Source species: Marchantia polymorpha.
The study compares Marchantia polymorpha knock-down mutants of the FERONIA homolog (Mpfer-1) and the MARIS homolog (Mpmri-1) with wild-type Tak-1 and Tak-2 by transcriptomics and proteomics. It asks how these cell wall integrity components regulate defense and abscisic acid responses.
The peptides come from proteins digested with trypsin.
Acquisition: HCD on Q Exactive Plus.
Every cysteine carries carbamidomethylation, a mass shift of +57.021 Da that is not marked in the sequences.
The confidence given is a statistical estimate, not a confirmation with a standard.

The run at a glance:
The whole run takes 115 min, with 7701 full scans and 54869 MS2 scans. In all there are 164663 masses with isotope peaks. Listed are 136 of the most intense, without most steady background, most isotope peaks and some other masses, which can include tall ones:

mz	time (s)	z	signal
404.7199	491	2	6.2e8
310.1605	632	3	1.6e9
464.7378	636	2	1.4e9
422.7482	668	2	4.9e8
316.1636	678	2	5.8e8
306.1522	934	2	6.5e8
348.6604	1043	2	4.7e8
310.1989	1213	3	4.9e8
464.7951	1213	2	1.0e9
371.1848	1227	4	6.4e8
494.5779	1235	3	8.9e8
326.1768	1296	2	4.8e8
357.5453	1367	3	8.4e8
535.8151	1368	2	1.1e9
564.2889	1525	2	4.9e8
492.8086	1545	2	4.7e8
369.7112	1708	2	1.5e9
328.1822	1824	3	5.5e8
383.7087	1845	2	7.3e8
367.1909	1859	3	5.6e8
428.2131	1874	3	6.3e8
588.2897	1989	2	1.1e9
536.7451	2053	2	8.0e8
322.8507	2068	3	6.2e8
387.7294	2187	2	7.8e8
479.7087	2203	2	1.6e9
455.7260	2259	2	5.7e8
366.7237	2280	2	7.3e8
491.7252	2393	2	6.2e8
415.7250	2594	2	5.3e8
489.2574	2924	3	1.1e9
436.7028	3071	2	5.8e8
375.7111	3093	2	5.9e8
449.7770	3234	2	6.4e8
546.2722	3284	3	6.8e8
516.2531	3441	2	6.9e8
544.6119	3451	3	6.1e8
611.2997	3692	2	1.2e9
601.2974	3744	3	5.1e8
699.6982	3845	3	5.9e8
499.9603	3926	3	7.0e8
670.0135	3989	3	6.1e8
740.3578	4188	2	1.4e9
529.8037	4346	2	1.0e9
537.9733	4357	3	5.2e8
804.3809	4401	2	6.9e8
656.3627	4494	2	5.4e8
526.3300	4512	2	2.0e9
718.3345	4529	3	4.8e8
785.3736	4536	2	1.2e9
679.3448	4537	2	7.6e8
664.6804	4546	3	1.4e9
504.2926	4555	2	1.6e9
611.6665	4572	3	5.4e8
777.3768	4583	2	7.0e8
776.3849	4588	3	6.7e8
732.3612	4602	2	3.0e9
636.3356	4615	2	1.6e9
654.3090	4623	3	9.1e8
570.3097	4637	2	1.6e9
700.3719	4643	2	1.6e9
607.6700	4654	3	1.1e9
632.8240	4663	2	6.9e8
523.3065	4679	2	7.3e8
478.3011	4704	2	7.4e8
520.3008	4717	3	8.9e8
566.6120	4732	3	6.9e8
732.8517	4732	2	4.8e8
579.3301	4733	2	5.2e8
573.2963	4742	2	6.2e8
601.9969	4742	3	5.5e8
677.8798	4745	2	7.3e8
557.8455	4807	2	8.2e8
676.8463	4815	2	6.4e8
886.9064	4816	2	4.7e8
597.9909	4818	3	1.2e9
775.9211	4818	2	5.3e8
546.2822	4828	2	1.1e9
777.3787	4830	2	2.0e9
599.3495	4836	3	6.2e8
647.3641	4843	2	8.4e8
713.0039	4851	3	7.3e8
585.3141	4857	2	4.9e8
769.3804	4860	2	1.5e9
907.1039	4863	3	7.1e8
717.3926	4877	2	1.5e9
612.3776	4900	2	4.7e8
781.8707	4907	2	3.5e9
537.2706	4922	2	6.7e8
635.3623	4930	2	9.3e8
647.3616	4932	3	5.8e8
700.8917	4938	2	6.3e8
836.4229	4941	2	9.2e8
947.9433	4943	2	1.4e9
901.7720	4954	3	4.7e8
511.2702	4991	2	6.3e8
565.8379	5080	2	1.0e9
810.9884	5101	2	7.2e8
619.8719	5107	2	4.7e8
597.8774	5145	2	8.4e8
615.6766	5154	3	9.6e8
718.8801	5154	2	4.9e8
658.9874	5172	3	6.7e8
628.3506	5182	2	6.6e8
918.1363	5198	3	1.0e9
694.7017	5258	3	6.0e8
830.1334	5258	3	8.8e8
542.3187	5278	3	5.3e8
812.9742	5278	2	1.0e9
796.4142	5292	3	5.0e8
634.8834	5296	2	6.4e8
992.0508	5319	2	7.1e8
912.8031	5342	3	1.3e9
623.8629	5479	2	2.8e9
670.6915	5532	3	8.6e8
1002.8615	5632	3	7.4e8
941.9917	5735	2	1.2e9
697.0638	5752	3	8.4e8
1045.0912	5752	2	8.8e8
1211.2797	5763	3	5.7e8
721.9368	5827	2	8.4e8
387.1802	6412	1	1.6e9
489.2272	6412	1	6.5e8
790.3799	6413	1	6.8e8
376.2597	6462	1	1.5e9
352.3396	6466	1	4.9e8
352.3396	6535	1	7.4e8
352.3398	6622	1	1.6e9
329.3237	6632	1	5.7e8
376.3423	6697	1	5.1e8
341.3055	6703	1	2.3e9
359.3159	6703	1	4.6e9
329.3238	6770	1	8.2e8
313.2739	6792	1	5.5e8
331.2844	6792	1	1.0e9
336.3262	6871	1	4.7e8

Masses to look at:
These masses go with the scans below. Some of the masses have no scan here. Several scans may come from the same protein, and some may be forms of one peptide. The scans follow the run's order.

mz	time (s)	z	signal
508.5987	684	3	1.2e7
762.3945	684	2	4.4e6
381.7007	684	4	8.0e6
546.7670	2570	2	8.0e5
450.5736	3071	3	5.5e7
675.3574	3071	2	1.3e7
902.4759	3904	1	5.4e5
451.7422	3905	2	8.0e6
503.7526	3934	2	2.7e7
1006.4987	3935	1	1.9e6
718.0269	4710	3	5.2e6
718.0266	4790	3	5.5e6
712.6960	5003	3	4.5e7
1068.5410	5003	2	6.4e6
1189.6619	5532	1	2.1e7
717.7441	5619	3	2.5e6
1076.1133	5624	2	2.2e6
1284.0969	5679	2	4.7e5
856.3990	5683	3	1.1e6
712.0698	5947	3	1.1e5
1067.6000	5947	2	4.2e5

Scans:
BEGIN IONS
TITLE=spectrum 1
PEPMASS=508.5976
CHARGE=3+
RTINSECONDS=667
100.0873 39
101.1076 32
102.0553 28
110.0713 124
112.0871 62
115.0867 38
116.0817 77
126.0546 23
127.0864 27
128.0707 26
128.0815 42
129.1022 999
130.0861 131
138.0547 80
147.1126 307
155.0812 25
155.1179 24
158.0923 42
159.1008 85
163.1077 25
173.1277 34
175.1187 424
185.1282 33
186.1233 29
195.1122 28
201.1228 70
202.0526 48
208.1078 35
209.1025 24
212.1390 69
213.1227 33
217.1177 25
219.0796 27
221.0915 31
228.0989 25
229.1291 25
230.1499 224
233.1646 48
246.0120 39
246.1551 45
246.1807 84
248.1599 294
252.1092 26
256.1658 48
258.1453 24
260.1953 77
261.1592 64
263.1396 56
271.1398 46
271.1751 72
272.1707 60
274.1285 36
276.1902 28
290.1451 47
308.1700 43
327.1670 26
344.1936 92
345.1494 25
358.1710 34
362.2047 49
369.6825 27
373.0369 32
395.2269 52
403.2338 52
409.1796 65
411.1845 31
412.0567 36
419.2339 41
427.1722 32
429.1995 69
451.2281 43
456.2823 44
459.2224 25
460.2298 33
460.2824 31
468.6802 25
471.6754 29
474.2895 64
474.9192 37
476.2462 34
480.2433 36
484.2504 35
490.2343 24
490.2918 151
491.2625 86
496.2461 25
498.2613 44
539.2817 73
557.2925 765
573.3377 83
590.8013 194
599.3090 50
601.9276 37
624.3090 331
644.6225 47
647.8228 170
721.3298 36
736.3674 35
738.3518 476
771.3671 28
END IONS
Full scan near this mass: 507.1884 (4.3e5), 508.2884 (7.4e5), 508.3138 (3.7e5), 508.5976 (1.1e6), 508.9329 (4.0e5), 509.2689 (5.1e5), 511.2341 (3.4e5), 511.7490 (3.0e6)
Interpretation: TKNPARPSDPPSEK
Confidence: 0.90
Next best: none
From: Lipoxygenase (LOX3, E5RS00)
Annotation: 147.1126: y1, 557.2925: y5, 590.8013: y11 2+, 647.8228: y12 2+, 474.9192: y13 3+, 230.1499: b2, 344.1936: b3, 484.2504: b9 2+, 129.1022: y1-H2O, 130.0861: y1-NH3, 258.1453: y2-H2O, 539.2817: y5-H2O, 212.1390: b2-H2O, 213.1227: b2-NH3, 327.1670: b3-NH3, 411.1845: int(PPSE), 624.3090: int(PARPSD), 101.1076: Imm-K, 102.0553: Imm-E, 112.0871: Imm-R-NH3

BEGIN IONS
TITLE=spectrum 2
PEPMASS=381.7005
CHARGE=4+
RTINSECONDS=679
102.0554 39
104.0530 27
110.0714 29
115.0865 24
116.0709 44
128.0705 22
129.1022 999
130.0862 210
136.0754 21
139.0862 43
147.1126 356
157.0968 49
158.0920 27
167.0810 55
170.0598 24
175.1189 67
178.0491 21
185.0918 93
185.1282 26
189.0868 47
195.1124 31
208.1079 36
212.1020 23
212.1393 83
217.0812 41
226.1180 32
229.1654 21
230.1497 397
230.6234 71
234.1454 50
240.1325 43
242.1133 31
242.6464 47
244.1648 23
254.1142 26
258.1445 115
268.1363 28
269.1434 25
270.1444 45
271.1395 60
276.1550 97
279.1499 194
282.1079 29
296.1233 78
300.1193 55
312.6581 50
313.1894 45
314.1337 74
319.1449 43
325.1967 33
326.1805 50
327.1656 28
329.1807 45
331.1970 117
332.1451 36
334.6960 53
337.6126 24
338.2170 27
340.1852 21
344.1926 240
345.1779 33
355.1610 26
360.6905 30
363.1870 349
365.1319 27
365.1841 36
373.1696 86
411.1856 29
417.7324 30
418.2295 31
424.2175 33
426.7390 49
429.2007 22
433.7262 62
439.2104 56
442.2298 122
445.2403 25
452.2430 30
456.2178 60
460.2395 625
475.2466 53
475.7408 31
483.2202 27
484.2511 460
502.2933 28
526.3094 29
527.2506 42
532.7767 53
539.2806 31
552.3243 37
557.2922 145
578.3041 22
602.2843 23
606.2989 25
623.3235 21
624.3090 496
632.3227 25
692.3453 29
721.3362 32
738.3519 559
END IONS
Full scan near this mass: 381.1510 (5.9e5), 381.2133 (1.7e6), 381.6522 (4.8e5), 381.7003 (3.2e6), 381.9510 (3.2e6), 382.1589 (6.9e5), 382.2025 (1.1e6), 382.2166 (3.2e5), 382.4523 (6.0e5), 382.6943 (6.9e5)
The same neutral mass as scan 1, in a different charge state and at about the same time. Shared peaks include that scan's b2, b3, b9 2+, y1 and y5.
Interpretation: TKNPARPSDPPSEK
Confidence: 0.99
Next best: none
From: Lipoxygenase (LOX3, E5RS00)
Annotation: 147.1126: y1, 276.1550: y2, 363.1870: y3, 460.2395: y4, 230.6234: y4 2+, 557.2922: y5, 279.1499: y5 2+, 230.1497: b2, 344.1926: b3, 334.6960: b6 2+, 426.7390: b8 2+, 484.2511: b9 2+, 532.7767: b10 2+, 129.1022: y1-H2O, 130.0862: y1-NH3, 258.1445: y2-H2O, 345.1779: y3-H2O, 442.2298: y4-H2O, 539.2806: y5-H2O, 270.1444: y5-H2O 2+, 212.1393: b2-H2O, 326.1805: b3-H2O, 327.1656: b3-NH3, 424.2175: b4-NH3, 417.7324: b8-H2O 2+, 475.2466: b9-H2O 2+, 475.7408: b9-NH3 2+, 157.0968: int(PS-CO), 167.0810: int(PS-H2O), 185.0918: int(PS), 189.0868: int(SE-CO), 195.1124: int(PP), 212.1020: int(NP), 217.0812: int(SE), 282.1079: int(PSD-H2O), 296.1233: int(PSE-H2O), 300.1193: int(PSD), 314.1337: int(PSE), 325.1967: int(PAR), 411.1856: int(PPSE), 456.2178: int(RPSD), 624.3090: int(PARPSD), 102.0554: Imm-E

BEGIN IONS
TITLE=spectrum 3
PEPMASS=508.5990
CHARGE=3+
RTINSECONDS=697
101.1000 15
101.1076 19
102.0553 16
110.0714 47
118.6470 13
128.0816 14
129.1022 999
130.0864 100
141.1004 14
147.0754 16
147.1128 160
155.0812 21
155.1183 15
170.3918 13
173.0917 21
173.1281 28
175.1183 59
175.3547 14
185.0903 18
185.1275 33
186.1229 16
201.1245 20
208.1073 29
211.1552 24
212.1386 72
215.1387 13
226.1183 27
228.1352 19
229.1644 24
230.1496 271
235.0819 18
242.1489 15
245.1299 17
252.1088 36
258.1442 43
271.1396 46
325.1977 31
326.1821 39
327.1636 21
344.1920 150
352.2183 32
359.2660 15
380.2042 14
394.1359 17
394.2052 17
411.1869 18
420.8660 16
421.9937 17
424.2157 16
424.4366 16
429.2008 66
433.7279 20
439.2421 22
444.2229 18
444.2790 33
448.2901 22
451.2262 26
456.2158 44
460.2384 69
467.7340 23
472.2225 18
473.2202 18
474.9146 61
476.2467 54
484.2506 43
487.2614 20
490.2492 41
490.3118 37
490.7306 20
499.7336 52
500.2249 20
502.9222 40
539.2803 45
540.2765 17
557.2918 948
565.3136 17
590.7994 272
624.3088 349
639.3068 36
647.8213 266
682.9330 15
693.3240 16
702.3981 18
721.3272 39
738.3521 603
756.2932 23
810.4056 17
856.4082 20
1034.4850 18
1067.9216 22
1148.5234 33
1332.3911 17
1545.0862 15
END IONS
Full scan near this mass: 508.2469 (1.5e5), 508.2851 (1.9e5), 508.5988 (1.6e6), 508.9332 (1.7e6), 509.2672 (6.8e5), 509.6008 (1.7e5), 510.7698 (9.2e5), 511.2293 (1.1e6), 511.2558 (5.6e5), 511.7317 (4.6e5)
The same neutral mass as scan 2, in a different charge state and at about the same time. Recurring here: that scan's b2, b3, b9 2+, y1, y4 and y5.
Interpretation: TKNPARPSDPPSEK
Confidence: 0.90
Next best: none
From: Lipoxygenase (LOX3, E5RS00)
Annotation: 147.1128: y1, 460.2384: y4, 557.2918: y5, 856.4082: y8, 590.7994: y11 2+, 394.2052: y11 3+, 647.8213: y12 2+, 474.9146: y13 3+, 230.1496: b2, 344.1920: b3, 484.2506: b9 2+, 129.1022: y1-H2O, 130.0864: y1-NH3, 258.1442: y2-H2O, 173.0917: y3-H2O 2+, 539.2803: y5-H2O, 639.3068: y12-NH3 2+, 212.1386: b2-H2O, 326.1821: b3-H2O, 327.1636: b3-NH3, 424.2157: b4-NH3, 502.9222: prec-NH3 3+, 185.0903: int(PS), 325.1977: int(PAR), 411.1869: int(PPSE), 439.2421: int(NPAR), 456.2158: int(RPSD), 624.3088: int(PARPSD), 101.1076: Imm-K, 102.0553: Imm-E

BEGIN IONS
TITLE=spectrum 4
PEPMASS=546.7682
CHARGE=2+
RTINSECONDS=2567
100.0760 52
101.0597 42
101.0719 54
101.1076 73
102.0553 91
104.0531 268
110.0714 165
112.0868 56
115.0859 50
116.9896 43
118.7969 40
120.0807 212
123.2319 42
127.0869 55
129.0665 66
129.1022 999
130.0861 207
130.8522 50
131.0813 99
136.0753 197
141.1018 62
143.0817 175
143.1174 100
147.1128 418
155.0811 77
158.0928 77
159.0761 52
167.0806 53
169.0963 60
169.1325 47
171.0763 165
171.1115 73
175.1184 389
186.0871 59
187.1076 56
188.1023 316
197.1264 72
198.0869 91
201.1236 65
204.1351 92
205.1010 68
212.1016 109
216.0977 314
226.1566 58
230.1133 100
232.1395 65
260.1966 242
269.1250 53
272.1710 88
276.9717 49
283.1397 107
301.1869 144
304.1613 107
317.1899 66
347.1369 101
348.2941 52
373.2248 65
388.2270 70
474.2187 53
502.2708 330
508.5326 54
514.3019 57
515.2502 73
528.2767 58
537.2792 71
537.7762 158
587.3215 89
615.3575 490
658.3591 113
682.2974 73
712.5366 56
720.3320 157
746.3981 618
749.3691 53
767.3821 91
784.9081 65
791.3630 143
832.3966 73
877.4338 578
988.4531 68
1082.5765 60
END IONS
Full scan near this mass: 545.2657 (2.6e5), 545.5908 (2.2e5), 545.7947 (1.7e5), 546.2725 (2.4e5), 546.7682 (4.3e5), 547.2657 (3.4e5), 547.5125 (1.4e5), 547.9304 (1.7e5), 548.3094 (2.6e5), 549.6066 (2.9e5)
Interpretation: NTMMINAAAR
Confidence: 0.99
Next best: none
From: Lipoxygenase (LOX3, E5RS00)
Annotation: 175.1184: y1, 317.1899: y3, 388.2270: y4, 502.2708: y5, 615.3575: y6, 746.3981: y7, 877.4338: y8, 216.0977: b2, 347.1369: b3, 158.0928: y1-NH3, 198.0869: b2-H2O, 188.1023: a2, 104.0531: Imm-M, 112.0868: Imm-R-NH3

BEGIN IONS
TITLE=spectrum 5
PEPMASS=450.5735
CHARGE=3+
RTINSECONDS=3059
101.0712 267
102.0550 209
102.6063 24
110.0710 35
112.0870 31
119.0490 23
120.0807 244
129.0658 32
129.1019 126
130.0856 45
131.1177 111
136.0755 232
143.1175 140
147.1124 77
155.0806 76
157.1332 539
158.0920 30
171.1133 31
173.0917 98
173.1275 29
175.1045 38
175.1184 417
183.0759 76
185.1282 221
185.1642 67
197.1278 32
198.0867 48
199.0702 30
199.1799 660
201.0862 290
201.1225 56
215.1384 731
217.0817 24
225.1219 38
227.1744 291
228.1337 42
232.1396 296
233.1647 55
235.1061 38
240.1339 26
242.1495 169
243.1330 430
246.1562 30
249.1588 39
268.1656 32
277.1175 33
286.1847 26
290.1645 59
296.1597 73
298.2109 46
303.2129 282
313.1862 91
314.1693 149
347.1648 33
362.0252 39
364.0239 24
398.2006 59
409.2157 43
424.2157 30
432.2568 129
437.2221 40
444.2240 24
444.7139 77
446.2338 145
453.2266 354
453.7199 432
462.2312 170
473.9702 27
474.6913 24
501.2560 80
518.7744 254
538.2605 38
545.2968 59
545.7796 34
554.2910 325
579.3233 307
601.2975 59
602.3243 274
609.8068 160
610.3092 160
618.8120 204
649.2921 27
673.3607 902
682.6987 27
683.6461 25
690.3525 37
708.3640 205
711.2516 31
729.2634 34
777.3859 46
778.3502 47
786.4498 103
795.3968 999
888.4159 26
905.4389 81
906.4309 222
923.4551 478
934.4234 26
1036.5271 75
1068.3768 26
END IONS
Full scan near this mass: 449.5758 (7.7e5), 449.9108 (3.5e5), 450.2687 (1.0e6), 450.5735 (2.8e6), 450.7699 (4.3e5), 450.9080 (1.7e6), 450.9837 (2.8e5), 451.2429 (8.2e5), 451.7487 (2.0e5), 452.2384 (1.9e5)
Interpretation: IEALQSEFEKR
Confidence: 0.99
Next best: none
From: Lipoxygenase (LOX3, E5RS00)
Annotation: 175.1184: y1, 303.2129: y2, 432.2568: y3, 579.3233: y4, 290.1645: y4 2+, 708.3640: y5, 795.3968: y6, 398.2006: y6 2+, 923.4551: y7, 462.2312: y7 2+, 518.7744: y8 2+, 554.2910: y9 2+, 618.8120: y10 2+, 243.1330: b2, 314.1693: b3, 158.0920: y1-NH3, 286.1847: y2-NH3, 690.3525: y5-H2O, 777.3859: y6-H2O, 905.4389: y7-H2O, 906.4309: y7-NH3, 453.2266: y7-H2O 2+, 453.7199: y7-NH3 2+, 545.7796: y9-NH3 2+, 609.8068: y10-H2O 2+, 225.1219: b2-H2O, 296.1597: b3-H2O, 215.1384: a2, 157.1332: int(AL-CO), 173.0917: int(EA-CO), 183.0759: int(EA-H2O), 185.1282: int(AL), 199.0702: int(SE-H2O), 201.0862: int(EA), 217.0817: int(SE), 242.1495: int(LQ), 277.1175: int(EF), 313.1862: int(ALQ), 101.0712: Imm-Q, 102.0550: Imm-E, 112.0870: Imm-R-NH3, 120.0807: Imm-F, 610.3092: y10-H2O 2+ M+1
Probably mixed in: LLAGVVDGR/2 at m/z 450.27, with 227.1744: b2, 232.1396: y2, 298.2109: b3, 347.1648: y3, 446.2338: y4, 602.3243: y6, 673.3607: y7

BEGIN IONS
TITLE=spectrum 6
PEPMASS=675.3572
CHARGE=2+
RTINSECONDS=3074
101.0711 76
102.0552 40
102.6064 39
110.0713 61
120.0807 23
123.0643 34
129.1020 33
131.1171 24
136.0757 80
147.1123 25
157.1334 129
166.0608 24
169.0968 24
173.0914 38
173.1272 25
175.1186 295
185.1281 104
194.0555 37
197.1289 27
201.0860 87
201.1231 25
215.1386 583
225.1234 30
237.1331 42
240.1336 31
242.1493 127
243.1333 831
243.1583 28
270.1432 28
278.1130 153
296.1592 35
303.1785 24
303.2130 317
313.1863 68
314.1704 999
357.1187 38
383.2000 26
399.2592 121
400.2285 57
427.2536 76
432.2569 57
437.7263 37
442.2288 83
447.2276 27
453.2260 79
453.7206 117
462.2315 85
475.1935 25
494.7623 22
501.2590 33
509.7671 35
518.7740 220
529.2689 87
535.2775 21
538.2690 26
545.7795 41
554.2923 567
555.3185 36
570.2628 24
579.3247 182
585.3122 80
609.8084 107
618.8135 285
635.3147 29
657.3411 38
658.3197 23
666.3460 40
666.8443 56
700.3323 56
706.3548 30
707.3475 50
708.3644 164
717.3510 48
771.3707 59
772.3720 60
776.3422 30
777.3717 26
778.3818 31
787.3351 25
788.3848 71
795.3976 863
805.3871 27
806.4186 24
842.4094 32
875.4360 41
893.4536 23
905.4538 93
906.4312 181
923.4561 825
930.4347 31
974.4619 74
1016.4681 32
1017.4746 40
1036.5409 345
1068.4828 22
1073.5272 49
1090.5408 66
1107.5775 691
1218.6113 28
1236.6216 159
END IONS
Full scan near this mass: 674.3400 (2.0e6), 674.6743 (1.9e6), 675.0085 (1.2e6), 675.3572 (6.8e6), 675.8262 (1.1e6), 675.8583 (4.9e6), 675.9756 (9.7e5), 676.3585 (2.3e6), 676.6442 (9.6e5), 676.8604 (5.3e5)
The same neutral mass as scan 5, in a different charge state and at about the same time. Recurring here: that scan's y4, y5, y6, y7, y7 2+, y8 2+, y9 2+ and y10 2+.
Interpretation: IEALQSEFEKR
Confidence: 0.99
Next best: none
From: Lipoxygenase (LOX3, E5RS00)
Annotation: 175.1186: y1, 303.2130: y2, 432.2569: y3, 579.3247: y4, 708.3644: y5, 795.3976: y6, 923.4561: y7, 462.2315: y7 2+, 1036.5409: y8, 518.7740: y8 2+, 1107.5775: y9, 554.2923: y9 2+, 1236.6216: y10, 618.8135: y10 2+, 243.1333: b2, 314.1704: b3, 427.2536: b4, 555.3185: b5, 905.4538: y7-H2O, 906.4312: y7-NH3, 453.2260: y7-H2O 2+, 453.7206: y7-NH3 2+, 509.7671: y8-H2O 2+, 1090.5408: y9-NH3, 545.7795: y9-NH3 2+, 1218.6113: y10-H2O, 609.8084: y10-H2O 2+, 225.1234: b2-H2O, 296.1592: b3-H2O, 215.1386: a2, 399.2592: a4, 666.3460: prec-H2O 2+, 666.8443: prec-NH3 2+, 157.1334: int(AL-CO), 173.0914: int(EA-CO), 185.1281: int(AL), 201.0860: int(EA), 242.1493: int(LQ), 313.1863: int(ALQ), 442.2288: int(EALQ), 101.0711: Imm-Q, 102.0552: Imm-E, 120.0807: Imm-F
Probably mixed in: VHTEPAAVSLSSAADNAPQR/3 at m/z 674.34, with 237.1331: b2, 303.1785: y2, 400.2285: y3, 585.3122: y5, 635.3147: b6, 700.3323: y6, 706.3548: b7, 771.3707: y7, 842.4094: y8, 1016.4681: y10

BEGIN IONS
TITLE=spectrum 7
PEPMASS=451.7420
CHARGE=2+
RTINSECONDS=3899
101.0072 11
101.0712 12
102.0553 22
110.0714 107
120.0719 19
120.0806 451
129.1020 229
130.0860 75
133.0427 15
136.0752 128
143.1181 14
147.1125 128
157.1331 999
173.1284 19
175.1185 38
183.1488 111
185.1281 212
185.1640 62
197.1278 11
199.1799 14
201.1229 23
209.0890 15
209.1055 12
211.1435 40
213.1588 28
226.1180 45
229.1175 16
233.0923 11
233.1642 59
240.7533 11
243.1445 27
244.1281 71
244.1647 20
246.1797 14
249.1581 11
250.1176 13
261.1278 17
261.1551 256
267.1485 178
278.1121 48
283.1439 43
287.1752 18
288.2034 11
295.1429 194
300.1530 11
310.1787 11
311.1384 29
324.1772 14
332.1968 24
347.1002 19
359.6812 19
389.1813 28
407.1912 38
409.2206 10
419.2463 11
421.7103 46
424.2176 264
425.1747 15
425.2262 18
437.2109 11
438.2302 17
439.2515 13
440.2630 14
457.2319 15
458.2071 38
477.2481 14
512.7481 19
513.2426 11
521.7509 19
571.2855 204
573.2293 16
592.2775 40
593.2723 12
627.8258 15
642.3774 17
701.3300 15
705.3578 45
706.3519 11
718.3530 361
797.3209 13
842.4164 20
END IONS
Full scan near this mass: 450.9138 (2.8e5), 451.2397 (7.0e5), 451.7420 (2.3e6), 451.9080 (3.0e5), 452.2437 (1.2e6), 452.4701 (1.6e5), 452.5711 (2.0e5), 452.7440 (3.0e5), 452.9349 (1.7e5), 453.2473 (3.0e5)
Interpretation: AIFFYNK
Confidence: 0.99
Next best: none
From: Lipoxygenase (LOX3, E5RS00)
Annotation: 147.1125: y1, 261.1551: y2, 424.2176: y3, 571.2855: y4, 718.3530: y5, 359.6812: y5 2+, 185.1281: b2, 332.1968: b3, 129.1020: y1-H2O, 130.0860: y1-NH3, 243.1445: y2-H2O, 244.1281: y2-NH3, 407.1912: y3-NH3, 701.3300: y5-NH3, 157.1331: a2, 250.1176: int(YN-CO), 267.1485: int(FF-CO), 278.1121: int(YN), 283.1439: int(FY-CO), 295.1429: int(FF), 311.1384: int(FY), 458.2071: int(FFY), 120.0806: Imm-F, 136.0752: Imm-Y

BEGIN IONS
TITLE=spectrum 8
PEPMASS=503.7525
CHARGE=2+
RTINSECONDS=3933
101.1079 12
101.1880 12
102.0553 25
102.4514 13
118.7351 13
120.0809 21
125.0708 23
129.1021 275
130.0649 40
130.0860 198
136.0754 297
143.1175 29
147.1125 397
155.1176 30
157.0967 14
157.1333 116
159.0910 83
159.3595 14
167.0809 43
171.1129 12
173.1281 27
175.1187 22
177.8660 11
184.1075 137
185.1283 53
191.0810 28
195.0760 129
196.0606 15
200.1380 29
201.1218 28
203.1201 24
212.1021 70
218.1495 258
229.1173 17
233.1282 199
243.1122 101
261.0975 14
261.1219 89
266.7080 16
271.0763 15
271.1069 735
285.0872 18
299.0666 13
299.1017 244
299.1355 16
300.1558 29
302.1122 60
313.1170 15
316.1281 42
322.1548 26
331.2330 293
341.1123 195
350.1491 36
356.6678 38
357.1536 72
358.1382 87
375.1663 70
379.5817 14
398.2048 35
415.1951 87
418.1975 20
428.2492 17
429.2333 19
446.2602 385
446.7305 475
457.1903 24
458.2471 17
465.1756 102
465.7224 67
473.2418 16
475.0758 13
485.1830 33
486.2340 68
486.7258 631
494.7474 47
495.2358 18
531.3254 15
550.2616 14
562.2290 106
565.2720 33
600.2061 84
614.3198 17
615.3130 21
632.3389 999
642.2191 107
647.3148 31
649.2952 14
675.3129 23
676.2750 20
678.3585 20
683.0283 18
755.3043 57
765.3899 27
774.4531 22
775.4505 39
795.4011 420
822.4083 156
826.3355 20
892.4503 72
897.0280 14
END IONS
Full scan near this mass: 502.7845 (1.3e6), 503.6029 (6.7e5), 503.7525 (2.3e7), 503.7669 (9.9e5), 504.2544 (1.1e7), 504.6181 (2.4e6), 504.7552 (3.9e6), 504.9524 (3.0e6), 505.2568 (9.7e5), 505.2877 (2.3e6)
Interpretation: NPYWDLAK
Confidence: 0.99
Next best: none
From: Lipoxygenase (LOX3, E5RS00)
Annotation: 147.1125: y1, 218.1495: y2, 331.2330: y3, 446.2602: y4, 632.3389: y5, 795.4011: y6, 398.2048: y6 2+, 892.4503: y7, 446.7305: y7 2+, 212.1021: b2, 375.1663: b3, 676.2750: b5, 129.1021: y1-H2O, 130.0860: y1-NH3, 200.1380: y2-H2O, 201.1218: y2-NH3, 428.2492: y4-H2O, 429.2333: y4-NH3, 615.3130: y5-NH3, 195.0760: b2-NH3, 357.1536: b3-H2O, 358.1382: b3-NH3, 184.1075: a2, 494.7474: prec-H2O 2+, 495.2358: prec-NH3 2+, 157.1333: int(LA-CO), 185.1283: int(LA), 229.1173: int(DL), 233.1282: int(PY-CO), 261.1219: int(PY), 300.1558: int(DLA), 302.1122: int(WD), 322.1548: int(YW-CO), 350.1491: int(YW), 415.1951: int(WDL), 465.1756: int(YWD), 486.2340: int(WDLA), 562.2290: int(PYWD), 675.3129: int(PYWDL), 101.1079: Imm-K, 136.0754: Imm-Y, 159.0910: Imm-W

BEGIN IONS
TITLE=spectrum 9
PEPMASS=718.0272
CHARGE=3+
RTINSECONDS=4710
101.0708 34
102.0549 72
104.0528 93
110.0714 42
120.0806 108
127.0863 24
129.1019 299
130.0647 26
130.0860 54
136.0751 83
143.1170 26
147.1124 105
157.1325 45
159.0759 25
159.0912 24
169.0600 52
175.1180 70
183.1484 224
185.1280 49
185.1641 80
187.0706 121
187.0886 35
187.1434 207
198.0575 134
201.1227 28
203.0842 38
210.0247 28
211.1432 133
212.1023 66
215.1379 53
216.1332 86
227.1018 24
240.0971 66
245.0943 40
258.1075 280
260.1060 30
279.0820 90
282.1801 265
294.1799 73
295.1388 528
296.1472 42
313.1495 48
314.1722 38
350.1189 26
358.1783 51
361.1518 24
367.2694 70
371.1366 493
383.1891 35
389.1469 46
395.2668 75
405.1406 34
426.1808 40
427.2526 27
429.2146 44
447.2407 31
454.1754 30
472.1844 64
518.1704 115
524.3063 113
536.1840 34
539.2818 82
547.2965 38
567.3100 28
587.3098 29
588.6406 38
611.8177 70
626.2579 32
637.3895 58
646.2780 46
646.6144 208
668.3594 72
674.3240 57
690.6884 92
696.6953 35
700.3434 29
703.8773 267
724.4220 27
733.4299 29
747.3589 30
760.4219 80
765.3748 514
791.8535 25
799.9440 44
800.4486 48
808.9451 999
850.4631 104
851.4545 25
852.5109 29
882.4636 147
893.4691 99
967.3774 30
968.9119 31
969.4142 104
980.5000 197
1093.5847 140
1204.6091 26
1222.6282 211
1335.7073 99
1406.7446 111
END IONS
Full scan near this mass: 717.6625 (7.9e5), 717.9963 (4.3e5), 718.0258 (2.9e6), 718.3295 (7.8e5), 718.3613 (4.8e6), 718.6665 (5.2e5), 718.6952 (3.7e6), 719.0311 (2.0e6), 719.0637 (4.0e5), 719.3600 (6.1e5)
Interpretation: EGAMM(ox)PIAIELSKPEGSTFK
Confidence: 0.99
Next best: none
From: Lipoxygenase (LOX3, E5RS00)
Annotation: 147.1124: y1, 294.1799: y2, 539.2818: y5, 765.3748: y7, 383.1891: y7 2+, 893.4691: y8, 447.2407: y8 2+, 980.5000: y9, 1093.5847: y10, 547.2965: y10 2+, 1222.6282: y11, 611.8177: y11 2+, 1335.7073: y12, 668.3594: y12 2+, 1406.7446: y13, 703.8773: y13 2+, 760.4219: y14 2+, 808.9451: y15 2+, 882.4636: y16 2+, 187.0706: b2, 258.1075: b3, 389.1469: b4, 536.1840: b5, 129.1019: y1-H2O, 130.0860: y1-NH3, 747.3589: y7-H2O, 1204.6091: y11-H2O, 799.9440: y15-H2O 2+, 850.4631: y16-CH4SO 2+, 169.0600: b2-H2O, 240.0971: b3-H2O, 371.1366: b4-H2O, 472.1844: b5-CH4SO, 518.1704: b5-H2O, 102.0549: a1, 159.0759: a2, 361.1518: a4, 696.6953: prec-CH4SO 3+, 157.1325: int(IA-CO), 183.1484: int(PI-CO), 185.1280: int(IA), 201.1227: int(LS), 203.0842: int(AM), 211.1432: int(PI), 216.1332: int(SK), 227.1018: int(PE), 245.0943: int(M(ox)P), 260.1060: int(GAM), 279.0820: int(MM(ox)), 282.1801: int(PIA), 314.1722: int(AIE), 350.1189: int(AMM(ox)), 358.1783: int(M(ox)PI), 395.2668: int(PIAI), 427.2526: int(IAIE), 429.2146: int(M(ox)PIA), 524.3063: int(PIAIE), 637.3895: int(PIAIEL), 104.0528: Imm-M, 120.0806: Imm-F, 800.4486: y15-H2O 2+ M+1

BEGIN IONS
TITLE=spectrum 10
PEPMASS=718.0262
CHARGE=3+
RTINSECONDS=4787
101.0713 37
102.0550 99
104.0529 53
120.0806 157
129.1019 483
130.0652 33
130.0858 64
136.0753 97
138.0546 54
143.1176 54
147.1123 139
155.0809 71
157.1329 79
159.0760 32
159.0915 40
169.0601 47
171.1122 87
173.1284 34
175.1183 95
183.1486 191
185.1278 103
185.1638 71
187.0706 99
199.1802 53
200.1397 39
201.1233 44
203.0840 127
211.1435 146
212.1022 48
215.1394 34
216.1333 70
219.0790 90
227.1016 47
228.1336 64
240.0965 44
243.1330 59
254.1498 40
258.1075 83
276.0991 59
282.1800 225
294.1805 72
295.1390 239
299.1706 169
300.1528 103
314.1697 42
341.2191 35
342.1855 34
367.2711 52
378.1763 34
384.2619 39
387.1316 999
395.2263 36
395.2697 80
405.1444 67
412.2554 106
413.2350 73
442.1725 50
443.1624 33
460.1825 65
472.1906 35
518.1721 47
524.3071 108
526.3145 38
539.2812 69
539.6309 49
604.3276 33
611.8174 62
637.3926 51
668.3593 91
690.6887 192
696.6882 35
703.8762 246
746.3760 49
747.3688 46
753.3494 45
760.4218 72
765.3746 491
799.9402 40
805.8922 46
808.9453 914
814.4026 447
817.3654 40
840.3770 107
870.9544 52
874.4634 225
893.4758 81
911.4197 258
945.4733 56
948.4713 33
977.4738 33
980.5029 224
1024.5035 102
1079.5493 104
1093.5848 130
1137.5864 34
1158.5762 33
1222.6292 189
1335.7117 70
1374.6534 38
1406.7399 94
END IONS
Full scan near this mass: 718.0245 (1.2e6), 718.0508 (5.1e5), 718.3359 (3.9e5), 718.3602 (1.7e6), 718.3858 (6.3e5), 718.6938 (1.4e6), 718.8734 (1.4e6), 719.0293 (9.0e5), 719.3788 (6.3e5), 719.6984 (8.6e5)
Same precursor as scan 9. A modification may sit on another residue here, which would move the fragments between the two sites. Recurring here: that scan's y11, y11 2+, y12, y12 2+, y13, y13 2+, y14 2+ and y15 2+.
Interpretation: EGAM(ox)MPIAIELSKPEGSTFK
Confidence: 0.99
Next best: none
From: Lipoxygenase (LOX3, E5RS00)
Annotation: 147.1123: y1, 294.1805: y2, 395.2263: y3, 539.2812: y5, 765.3746: y7, 893.4758: y8, 980.5029: y9, 1093.5848: y10, 1222.6292: y11, 611.8174: y11 2+, 1335.7117: y12, 668.3593: y12 2+, 1406.7399: y13, 703.8762: y13 2+, 760.4218: y14 2+, 808.9453: y15 2+, 874.4634: y16 2+, 187.0706: b2, 258.1075: b3, 405.1444: b4, 129.1019: y1-H2O, 130.0858: y1-NH3, 747.3688: y7-H2O, 799.9402: y15-H2O 2+, 169.0601: b2-H2O, 240.0965: b3-H2O, 387.1316: b4-H2O, 518.1721: b5-H2O, 102.0550: a1, 159.0760: a2, 696.6882: prec-CH4SO 3+, 157.1329: int(IA-CO), 173.1284: int(LS-CO), 183.1486: int(PI-CO), 185.1278: int(IA), 201.1233: int(LS), 211.1435: int(PI), 215.1394: int(IE-CO), 216.1333: int(SK), 219.0790: int(AM(ox)), 227.1016: int(PE), 243.1330: int(IE), 276.0991: int(GAM(ox)), 282.1800: int(PIA), 314.1697: int(AIE), 342.1855: int(MPI), 524.3071: int(PIAIE), 637.3926: int(PIAIEL), 104.0529: Imm-M, 120.0806: Imm-F

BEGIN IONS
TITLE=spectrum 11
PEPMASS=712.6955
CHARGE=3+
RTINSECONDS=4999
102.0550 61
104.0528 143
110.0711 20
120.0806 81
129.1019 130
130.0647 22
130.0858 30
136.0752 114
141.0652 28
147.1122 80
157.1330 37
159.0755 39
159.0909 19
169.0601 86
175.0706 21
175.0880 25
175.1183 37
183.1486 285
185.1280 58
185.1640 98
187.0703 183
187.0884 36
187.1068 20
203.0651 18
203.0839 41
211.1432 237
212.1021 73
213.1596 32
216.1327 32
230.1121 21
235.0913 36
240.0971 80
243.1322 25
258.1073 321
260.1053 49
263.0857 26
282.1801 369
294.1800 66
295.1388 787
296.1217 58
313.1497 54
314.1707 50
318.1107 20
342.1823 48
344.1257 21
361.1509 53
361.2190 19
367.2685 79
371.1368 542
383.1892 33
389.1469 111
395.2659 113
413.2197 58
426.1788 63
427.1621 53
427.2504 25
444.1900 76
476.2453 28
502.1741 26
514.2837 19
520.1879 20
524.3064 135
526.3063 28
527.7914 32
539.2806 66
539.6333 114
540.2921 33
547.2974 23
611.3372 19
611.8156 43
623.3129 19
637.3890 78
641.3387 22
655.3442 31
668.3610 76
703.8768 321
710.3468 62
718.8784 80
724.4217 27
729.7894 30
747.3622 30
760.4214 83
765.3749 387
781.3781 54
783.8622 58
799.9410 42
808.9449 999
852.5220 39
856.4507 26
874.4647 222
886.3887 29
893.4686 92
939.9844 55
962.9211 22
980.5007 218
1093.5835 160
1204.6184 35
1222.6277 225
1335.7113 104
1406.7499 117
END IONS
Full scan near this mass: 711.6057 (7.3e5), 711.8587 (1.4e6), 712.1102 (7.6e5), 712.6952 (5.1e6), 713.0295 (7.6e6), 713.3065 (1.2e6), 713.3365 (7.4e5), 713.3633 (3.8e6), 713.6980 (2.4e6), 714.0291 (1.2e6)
Compared with scan 10, this peptide measures about 15.99 Da lighter. The peaks in common include scan 10's y11 2+, y12, y12 2+, y13, y13 2+, y14 2+, y15 2+ and y16 2+. Moved by the same mass: that scan's b4 to 389.1469.
Interpretation: EGAMMPIAIELSKPEGSTFK
Confidence: 0.99
Next best: none
From: Lipoxygenase (LOX3, E5RS00)
Annotation: 147.1122: y1, 294.1800: y2, 539.2806: y5, 765.3749: y7, 383.1892: y7 2+, 893.4686: y8, 980.5007: y9, 1093.5835: y10, 547.2974: y10 2+, 1222.6277: y11, 611.8156: y11 2+, 1335.7113: y12, 668.3610: y12 2+, 1406.7499: y13, 703.8768: y13 2+, 760.4214: y14 2+, 808.9449: y15 2+, 874.4647: y16 2+, 939.9844: y17 2+, 187.0703: b2, 258.1073: b3, 389.1469: b4, 520.1879: b5, 129.1019: y1-H2O, 130.0858: y1-NH3, 747.3622: y7-H2O, 1204.6184: y11-H2O, 799.9410: y15-H2O 2+, 169.0601: b2-H2O, 240.0971: b3-H2O, 371.1368: b4-H2O, 502.1741: b5-H2O, 102.0550: a1, 159.0755: a2, 230.1121: a3, 361.1509: a4, 157.1330: int(IA-CO), 175.0880: int(AM-CO), 183.1486: int(PI-CO), 185.1280: int(IA), 203.0839: int(AM), 211.1432: int(PI), 216.1327: int(SK), 235.0913: int(MM-CO), 243.1322: int(IE), 260.1053: int(GAM), 263.0857: int(MM), 282.1801: int(PIA), 314.1707: int(AIE), 342.1823: int(MPI), 395.2659: int(PIAI), 413.2197: int(MPIA), 427.2504: int(IAIE), 524.3064: int(PIAIE), 637.3890: int(PIAIEL), 104.0528: Imm-M, 120.0806: Imm-F

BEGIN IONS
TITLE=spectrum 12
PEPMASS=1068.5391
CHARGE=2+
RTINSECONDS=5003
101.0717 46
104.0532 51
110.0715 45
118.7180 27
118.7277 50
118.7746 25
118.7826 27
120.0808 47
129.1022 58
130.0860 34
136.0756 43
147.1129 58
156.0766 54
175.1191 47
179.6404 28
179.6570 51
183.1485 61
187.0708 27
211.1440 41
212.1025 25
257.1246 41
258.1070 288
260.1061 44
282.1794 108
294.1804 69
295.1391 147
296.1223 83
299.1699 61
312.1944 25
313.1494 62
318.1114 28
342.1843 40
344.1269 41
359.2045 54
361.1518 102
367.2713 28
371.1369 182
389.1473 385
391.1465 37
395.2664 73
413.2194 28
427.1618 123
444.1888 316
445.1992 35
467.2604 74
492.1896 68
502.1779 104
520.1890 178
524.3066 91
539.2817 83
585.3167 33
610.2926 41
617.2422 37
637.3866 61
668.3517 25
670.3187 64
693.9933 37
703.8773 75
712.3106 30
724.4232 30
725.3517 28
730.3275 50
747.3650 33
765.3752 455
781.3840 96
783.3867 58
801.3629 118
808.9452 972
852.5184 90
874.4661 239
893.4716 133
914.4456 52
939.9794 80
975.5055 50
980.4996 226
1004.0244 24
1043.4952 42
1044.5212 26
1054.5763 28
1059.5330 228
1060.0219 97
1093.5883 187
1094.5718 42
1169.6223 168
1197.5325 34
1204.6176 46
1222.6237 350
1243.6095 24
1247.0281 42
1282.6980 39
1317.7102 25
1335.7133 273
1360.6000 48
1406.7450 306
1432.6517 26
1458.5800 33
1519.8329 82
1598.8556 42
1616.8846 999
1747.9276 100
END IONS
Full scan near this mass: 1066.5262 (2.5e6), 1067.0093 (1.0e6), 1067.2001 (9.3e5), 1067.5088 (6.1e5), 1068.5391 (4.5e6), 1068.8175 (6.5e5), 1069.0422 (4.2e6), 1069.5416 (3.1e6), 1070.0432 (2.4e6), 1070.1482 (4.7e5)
Same neutral mass as scan 11, at another charge and at about the same time. The peaks in common include scan 11's y11, y12, y12 2+, y13, y13 2+, y15 2+, y16 2+ and y17 2+.
Interpretation: EGAMMPIAIELSKPEGSTFK
Confidence: 0.99
Next best: none
From: Lipoxygenase (LOX3, E5RS00)
Annotation: 147.1129: y1, 294.1804: y2, 539.2817: y5, 765.3752: y7, 893.4716: y8, 980.4996: y9, 1093.5883: y10, 1222.6237: y11, 1335.7133: y12, 668.3517: y12 2+, 1406.7450: y13, 703.8773: y13 2+, 1519.8329: y14, 1616.8846: y15, 808.9452: y15 2+, 1747.9276: y16, 874.4661: y16 2+, 939.9794: y17 2+, 975.5055: y18 2+, 1004.0244: y19 2+, 187.0708: b2, 258.1070: b3, 389.1473: b4, 520.1890: b5, 617.2422: b6, 730.3275: b7, 801.3629: b8, 914.4456: b9, 1043.4952: b10, 1243.6095: b12, 129.1022: y1-H2O, 130.0860: y1-NH3, 747.3650: y7-H2O, 1204.6176: y11-H2O, 1317.7102: y12-H2O, 371.1369: b4-H2O, 502.1779: b5-H2O, 712.3106: b7-H2O, 361.1518: a4, 492.1896: a5, 1059.5330: prec-H2O 2+, 1060.0219: prec-NH3 2+, 183.1485: int(PI-CO), 211.1440: int(PI), 260.1061: int(GAM), 282.1794: int(PIA), 342.1843: int(MPI), 391.1465: int(GAMM), 395.2664: int(PIAI), 413.2194: int(MPIA), 524.3066: int(PIAIE), 637.3866: int(PIAIEL), 104.0532: Imm-M, 120.0808: Imm-F

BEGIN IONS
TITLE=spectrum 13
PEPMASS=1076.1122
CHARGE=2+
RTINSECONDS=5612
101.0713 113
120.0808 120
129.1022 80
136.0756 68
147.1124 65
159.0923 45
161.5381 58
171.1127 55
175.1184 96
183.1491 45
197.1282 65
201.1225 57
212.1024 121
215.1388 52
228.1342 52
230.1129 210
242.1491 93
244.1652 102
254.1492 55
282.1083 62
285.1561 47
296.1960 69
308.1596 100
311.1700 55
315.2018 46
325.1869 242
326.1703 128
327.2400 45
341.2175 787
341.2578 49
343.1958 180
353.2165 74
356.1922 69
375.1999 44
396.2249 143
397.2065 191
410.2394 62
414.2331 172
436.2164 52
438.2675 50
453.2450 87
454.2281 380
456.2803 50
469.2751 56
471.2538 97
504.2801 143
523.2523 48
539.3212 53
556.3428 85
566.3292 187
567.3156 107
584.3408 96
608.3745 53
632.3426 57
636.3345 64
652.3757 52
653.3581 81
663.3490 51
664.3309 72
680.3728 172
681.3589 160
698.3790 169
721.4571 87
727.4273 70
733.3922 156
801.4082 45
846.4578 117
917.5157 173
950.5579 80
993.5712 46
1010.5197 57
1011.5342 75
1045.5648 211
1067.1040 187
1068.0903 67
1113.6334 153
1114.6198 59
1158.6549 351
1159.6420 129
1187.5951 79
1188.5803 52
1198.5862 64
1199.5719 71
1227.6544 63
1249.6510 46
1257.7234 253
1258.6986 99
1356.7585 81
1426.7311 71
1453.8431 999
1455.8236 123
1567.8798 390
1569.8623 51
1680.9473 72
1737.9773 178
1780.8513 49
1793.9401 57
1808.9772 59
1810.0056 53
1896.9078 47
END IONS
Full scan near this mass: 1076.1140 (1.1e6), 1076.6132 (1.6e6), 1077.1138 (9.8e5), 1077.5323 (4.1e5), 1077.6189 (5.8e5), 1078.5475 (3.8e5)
Interpretation: QTLAGLNPVVIQALTQYPPK
Confidence: 0.99
Next best: none
From: Lipoxygenase (LOX3, E5RS00)
Annotation: 147.1124: y1, 244.1652: y2, 341.2175: y3, 504.2801: y4, 632.3426: y5, 733.3922: y6, 846.4578: y7, 917.5157: y8, 1045.5648: y9, 1158.6549: y10, 1257.7234: y11, 1453.8431: y13, 727.4273: y13 2+, 1567.8798: y14, 1680.9473: y15, 1737.9773: y16, 230.1129: b2, 343.1958: b3, 414.2331: b4, 471.2538: b5, 584.3408: b6, 698.3790: b7, 993.5712: b10, 129.1022: y1-H2O, 212.1024: b2-H2O, 325.1869: b3-H2O, 326.1703: b3-NH3, 396.2249: b4-H2O, 397.2065: b4-NH3, 453.2450: b5-H2O, 454.2281: b5-NH3, 566.3292: b6-H2O, 567.3156: b6-NH3, 680.3728: b7-H2O, 681.3589: b7-NH3, 101.0713: a1, 315.2018: a3, 556.3428: a6, 1067.1040: prec-H2O 2+, 171.1127: int(GL), 197.1282: int(PV), 215.1388: int(TL), 228.1342: int(LN), 242.1491: int(IQ), 285.1561: int(GLN), 296.1960: int(PVV), 311.1700: int(NPV), 356.1922: int(AGLN), 410.2394: int(NPVV), 608.3745: int(PVVIQA), 136.0756: Imm-Y

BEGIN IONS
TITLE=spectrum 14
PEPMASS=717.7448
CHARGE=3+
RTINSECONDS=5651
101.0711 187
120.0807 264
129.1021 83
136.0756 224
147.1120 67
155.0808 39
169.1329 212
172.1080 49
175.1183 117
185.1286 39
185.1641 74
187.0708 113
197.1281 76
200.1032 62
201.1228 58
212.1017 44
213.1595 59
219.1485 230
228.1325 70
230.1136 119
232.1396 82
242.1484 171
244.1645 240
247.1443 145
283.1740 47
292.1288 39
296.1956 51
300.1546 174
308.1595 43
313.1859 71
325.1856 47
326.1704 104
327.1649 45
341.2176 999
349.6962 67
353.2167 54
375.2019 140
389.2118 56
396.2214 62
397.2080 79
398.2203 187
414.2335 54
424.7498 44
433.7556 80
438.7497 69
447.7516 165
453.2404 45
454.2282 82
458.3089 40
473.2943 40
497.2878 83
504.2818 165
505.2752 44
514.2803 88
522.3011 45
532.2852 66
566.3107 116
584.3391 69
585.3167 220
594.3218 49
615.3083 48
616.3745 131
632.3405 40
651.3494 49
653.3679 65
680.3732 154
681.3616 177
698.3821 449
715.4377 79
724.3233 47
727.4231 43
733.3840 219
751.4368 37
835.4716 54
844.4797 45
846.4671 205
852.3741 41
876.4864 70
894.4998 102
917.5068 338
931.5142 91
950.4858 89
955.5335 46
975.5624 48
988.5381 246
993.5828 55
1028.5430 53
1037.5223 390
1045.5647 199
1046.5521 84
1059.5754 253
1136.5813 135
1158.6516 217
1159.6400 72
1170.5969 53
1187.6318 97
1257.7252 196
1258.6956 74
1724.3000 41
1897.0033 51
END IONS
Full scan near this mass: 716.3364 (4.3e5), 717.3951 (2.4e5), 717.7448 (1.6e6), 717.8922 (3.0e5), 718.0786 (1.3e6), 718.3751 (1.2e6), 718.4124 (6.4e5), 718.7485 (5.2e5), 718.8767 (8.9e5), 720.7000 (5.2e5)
The same neutral mass as scan 13, at another charge. Shared peaks include that scan's y5, y6, y7, y8, y9, y10, y11 and y13 2+.
Interpretation: QTLAGLNPVVIQALTQYPPK
Confidence: 0.99
Next best: none
From: Lipoxygenase (LOX3, E5RS00)
Annotation: 147.1120: y1, 244.1645: y2, 341.2176: y3, 504.2818: y4, 632.3405: y5, 733.3840: y6, 846.4671: y7, 917.5068: y8, 1045.5647: y9, 1158.6516: y10, 1257.7252: y11, 727.4231: y13 2+, 230.1136: b2, 414.2335: b4, 584.3391: b6, 698.3821: b7, 894.4998: b9, 993.5828: b10, 129.1021: y1-H2O, 615.3083: y5-NH3, 308.1595: y5-NH3 2+, 1028.5430: y9-NH3, 514.2803: y9-H2O 2+, 212.1017: b2-H2O, 325.1856: b3-H2O, 326.1704: b3-NH3, 396.2214: b4-H2O, 397.2080: b4-NH3, 453.2404: b5-H2O, 454.2282: b5-NH3, 680.3732: b7-H2O, 681.3616: b7-NH3, 876.4864: b9-H2O, 975.5624: b10-H2O, 101.0711: a1, 169.1329: int(PV-CO), 172.1080: int(QA-CO), 185.1286: int(LA), 185.1641: int(VI-CO), 197.1281: int(PV), 200.1032: int(QA), 213.1595: int(VI), 228.1325: int(LN), 242.1484: int(IQ), 292.1288: int(QY), 296.1956: int(PVV), 313.1859: int(IQA), 136.0756: Imm-Y
Probably mixed in: EGLVSDAIESFIR/2 at m/z 718.38, with 175.1183: y1, 187.0708: b2, 300.1546: b3, 522.3011: y4, 651.3494: y5, 950.4858: y8, 1037.5223: y9

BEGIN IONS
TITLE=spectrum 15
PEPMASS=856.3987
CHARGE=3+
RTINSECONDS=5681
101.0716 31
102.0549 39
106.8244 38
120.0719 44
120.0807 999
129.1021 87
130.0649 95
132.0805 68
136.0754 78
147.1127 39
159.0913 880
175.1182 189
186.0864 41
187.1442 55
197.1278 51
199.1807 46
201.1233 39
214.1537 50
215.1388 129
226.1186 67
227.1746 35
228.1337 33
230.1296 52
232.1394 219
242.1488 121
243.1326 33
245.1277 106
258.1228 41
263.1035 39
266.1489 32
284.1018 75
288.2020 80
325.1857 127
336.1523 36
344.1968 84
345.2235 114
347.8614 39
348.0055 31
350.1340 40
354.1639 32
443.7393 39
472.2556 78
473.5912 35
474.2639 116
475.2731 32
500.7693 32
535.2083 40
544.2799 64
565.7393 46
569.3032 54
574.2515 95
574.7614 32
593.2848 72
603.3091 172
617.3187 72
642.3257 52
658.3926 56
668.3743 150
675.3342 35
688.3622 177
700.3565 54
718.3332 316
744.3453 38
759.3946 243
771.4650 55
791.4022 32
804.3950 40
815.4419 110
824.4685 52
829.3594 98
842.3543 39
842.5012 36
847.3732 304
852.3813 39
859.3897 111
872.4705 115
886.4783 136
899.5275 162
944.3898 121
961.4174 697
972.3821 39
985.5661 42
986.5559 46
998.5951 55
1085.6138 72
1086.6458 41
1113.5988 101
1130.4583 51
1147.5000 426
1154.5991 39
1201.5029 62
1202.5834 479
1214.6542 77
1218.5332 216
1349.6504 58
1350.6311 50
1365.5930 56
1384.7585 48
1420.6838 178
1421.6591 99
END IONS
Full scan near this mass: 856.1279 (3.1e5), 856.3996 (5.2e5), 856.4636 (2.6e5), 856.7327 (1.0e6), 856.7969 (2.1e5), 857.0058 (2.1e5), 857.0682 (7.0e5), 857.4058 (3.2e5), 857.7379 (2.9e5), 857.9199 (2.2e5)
Interpretation: FPVPQVFANSDFAWNEDEELGR
Confidence: 0.99
Next best: none
From: Lipoxygenase (LOX3, E5RS00)
Annotation: 175.1182: y1, 232.1394: y2, 345.2235: y3, 474.2639: y4, 603.3091: y5, 718.3332: y6, 847.3732: y7, 961.4174: y8, 1147.5000: y9, 574.2515: y9 2+, 1218.5332: y10, 1365.5930: y11, 245.1277: b2, 344.1968: b3, 569.3032: b5, 668.3743: b6, 815.4419: b7, 886.4783: b8, 1202.5834: b11, 1349.6504: b12, 1420.6838: b13, 829.3594: y7-H2O, 944.3898: y8-NH3, 565.7393: y9-NH3 2+, 1201.5029: y10-NH3, 186.0864: int(AN), 197.1278: int(PV), 226.1186: int(PQ), 228.1337: int(QV), 230.1296: int(AW-CO), 243.1326: int(EL), 258.1228: int(AW), 263.1035: int(DF), 325.1857: int(VPQ), 350.1340: int(SDF), 472.2556: int(PQVF), 101.0716: Imm-Q, 102.0549: Imm-E, 120.0807: Imm-F, 159.0913: Imm-W
Probably mixed in: TLIGLESVGAIGVDLVR/2 at m/z 856.50, with 215.1388: b2, 771.4650: y7, 842.5012: y8, 899.5275: y9, 998.5951: y10

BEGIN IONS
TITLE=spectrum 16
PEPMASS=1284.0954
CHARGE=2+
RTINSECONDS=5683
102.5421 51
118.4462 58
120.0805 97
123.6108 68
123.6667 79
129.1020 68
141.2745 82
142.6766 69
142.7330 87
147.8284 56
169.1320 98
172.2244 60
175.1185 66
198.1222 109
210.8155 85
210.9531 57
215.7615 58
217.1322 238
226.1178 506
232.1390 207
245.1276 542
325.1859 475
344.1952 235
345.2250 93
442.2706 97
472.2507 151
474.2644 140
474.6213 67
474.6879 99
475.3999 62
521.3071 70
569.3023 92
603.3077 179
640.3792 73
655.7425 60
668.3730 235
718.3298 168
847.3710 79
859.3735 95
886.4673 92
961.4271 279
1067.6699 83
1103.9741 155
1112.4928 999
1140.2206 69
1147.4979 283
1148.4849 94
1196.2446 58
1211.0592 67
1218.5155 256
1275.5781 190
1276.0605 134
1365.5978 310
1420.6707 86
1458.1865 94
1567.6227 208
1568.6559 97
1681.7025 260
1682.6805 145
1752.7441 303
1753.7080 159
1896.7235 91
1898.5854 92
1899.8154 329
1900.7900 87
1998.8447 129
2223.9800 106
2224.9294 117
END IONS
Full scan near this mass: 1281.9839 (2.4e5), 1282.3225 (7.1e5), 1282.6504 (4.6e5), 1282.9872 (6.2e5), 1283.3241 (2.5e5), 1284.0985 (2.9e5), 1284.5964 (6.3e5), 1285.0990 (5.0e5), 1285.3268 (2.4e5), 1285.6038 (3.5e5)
Same neutral mass as scan 15, in a different charge state and at about the same time. The peaks in common include that scan's y4, y5, y6, y7, y8, y9, y10 and y11.
Interpretation: FPVPQVFANSDFAWNEDEELGR
Confidence: 0.99
Next best: none
From: Lipoxygenase (LOX3, E5RS00)
Annotation: 175.1185: y1, 232.1390: y2, 345.2250: y3, 474.2644: y4, 603.3077: y5, 718.3298: y6, 847.3710: y7, 961.4271: y8, 1147.4979: y9, 1218.5155: y10, 1365.5978: y11, 1681.7025: y14, 1752.7441: y15, 1899.8154: y16, 1998.8447: y17, 2223.9800: y19, 1112.4928: y19 2+, 245.1276: b2, 344.1952: b3, 569.3023: b5, 668.3730: b6, 886.4673: b8, 1420.6707: b13, 1103.9741: y19-NH3 2+, 217.1322: a2, 640.3792: a6, 1275.5781: prec-NH3 2+, 198.1222: int(PQ-CO), 226.1178: int(PQ), 325.1859: int(VPQ), 472.2507: int(PQVF), 521.3071: int(PVPQV), 120.0805: Imm-F

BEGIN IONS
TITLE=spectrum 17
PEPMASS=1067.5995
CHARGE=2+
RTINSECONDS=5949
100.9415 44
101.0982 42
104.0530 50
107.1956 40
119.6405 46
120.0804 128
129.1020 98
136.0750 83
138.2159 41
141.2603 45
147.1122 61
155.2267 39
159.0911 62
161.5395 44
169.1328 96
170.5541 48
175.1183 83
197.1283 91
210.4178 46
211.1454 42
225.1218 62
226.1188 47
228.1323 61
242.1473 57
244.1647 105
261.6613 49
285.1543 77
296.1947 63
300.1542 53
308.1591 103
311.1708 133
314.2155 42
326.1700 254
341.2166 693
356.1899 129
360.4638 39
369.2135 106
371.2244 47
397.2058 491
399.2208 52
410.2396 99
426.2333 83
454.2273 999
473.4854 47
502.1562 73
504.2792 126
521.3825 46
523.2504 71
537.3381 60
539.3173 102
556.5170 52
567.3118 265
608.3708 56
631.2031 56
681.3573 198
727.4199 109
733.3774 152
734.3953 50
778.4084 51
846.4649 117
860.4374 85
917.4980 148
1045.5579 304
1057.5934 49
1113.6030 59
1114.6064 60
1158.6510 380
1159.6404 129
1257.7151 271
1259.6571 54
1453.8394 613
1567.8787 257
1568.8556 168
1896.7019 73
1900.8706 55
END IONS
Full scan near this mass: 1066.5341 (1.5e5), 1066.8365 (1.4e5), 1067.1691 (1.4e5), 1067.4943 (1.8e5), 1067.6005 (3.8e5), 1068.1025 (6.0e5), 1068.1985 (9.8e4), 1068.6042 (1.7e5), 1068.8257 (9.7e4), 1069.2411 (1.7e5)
Relative to scan 13, this peptide measures about 17.03 Da lighter. The peaks in common include that scan's y7, y8, y9, y10, y11, y13, y13 2+ and y14. Shifted by that mass: scan 13's b3 to 326.1700, b4 to 397.2058, b5 to 454.2273, b6 to 567.3118, b7 to 681.3573.
Interpretation: (pyro)-QTLAGLNPVVIQALTQYPPK
Confidence: 0.99
Next best: none
From: Lipoxygenase (LOX3, E5RS00)
Annotation: 147.1122: y1, 244.1647: y2, 341.2166: y3, 504.2792: y4, 733.3774: y6, 846.4649: y7, 917.4980: y8, 1045.5579: y9, 1158.6510: y10, 1257.7151: y11, 1453.8394: y13, 727.4199: y13 2+, 1567.8787: y14, 326.1700: b3, 397.2058: b4, 454.2273: b5, 567.3118: b6, 681.3573: b7, 778.4084: b8, 129.1020: y1-H2O, 308.1591: b3-H2O, 860.4374: b9-NH3, 369.2135: a4, 426.2333: a5, 539.3173: a6, 169.1328: int(PV-CO), 197.1283: int(PV), 228.1323: int(LN), 242.1473: int(IQ), 285.1543: int(GLN), 296.1947: int(PVV), 311.1708: int(NPV), 356.1899: int(AGLN), 410.2396: int(NPVV), 537.3381: int(PVVIQ), 608.3708: int(PVVIQA), 136.0750: Imm-Y

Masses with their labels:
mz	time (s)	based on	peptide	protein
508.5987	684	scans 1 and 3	TKNPARPSDPPSEK	LOX3
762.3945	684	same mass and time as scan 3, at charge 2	TKNPARPSDPPSEK	LOX3
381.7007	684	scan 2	TKNPARPSDPPSEK	LOX3
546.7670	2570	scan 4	NTMMINAAAR	LOX3
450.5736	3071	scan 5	IEALQSEFEKR	LOX3
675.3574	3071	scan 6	IEALQSEFEKR	LOX3
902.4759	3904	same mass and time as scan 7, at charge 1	AIFFYNK	LOX3
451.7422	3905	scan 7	AIFFYNK	LOX3
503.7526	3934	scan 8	NPYWDLAK	LOX3
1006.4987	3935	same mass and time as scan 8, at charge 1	NPYWDLAK	LOX3
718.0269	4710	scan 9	EGAMM(ox)PIAIELSKPEGSTFK	LOX3
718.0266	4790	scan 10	EGAM(ox)MPIAIELSKPEGSTFK	LOX3
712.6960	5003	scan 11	EGAMMPIAIELSKPEGSTFK	LOX3
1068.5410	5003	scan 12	EGAMMPIAIELSKPEGSTFK	LOX3
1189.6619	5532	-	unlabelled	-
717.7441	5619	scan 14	QTLAGLNPVVIQALTQYPPK	LOX3
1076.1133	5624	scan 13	QTLAGLNPVVIQALTQYPPK	LOX3
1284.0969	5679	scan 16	FPVPQVFANSDFAWNEDEELGR	LOX3
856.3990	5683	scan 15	FPVPQVFANSDFAWNEDEELGR	LOX3
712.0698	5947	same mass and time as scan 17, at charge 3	(pyro)-QTLAGLNPVVIQALTQYPPK	LOX3
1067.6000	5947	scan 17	(pyro)-QTLAGLNPVVIQALTQYPPK	LOX3

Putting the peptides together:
- Scans 1, 2, 3, 4, 5, 6, 7, 8, 9, 10, 11, 12, 13, 14, 15, 16 and 17: 8 peptides of Lipoxygenase (LOX3, E5RS00). These scans cover residues 323-336, 445-486, 555-581, 595-602, 653-662 and 906-916 of its 955 residues.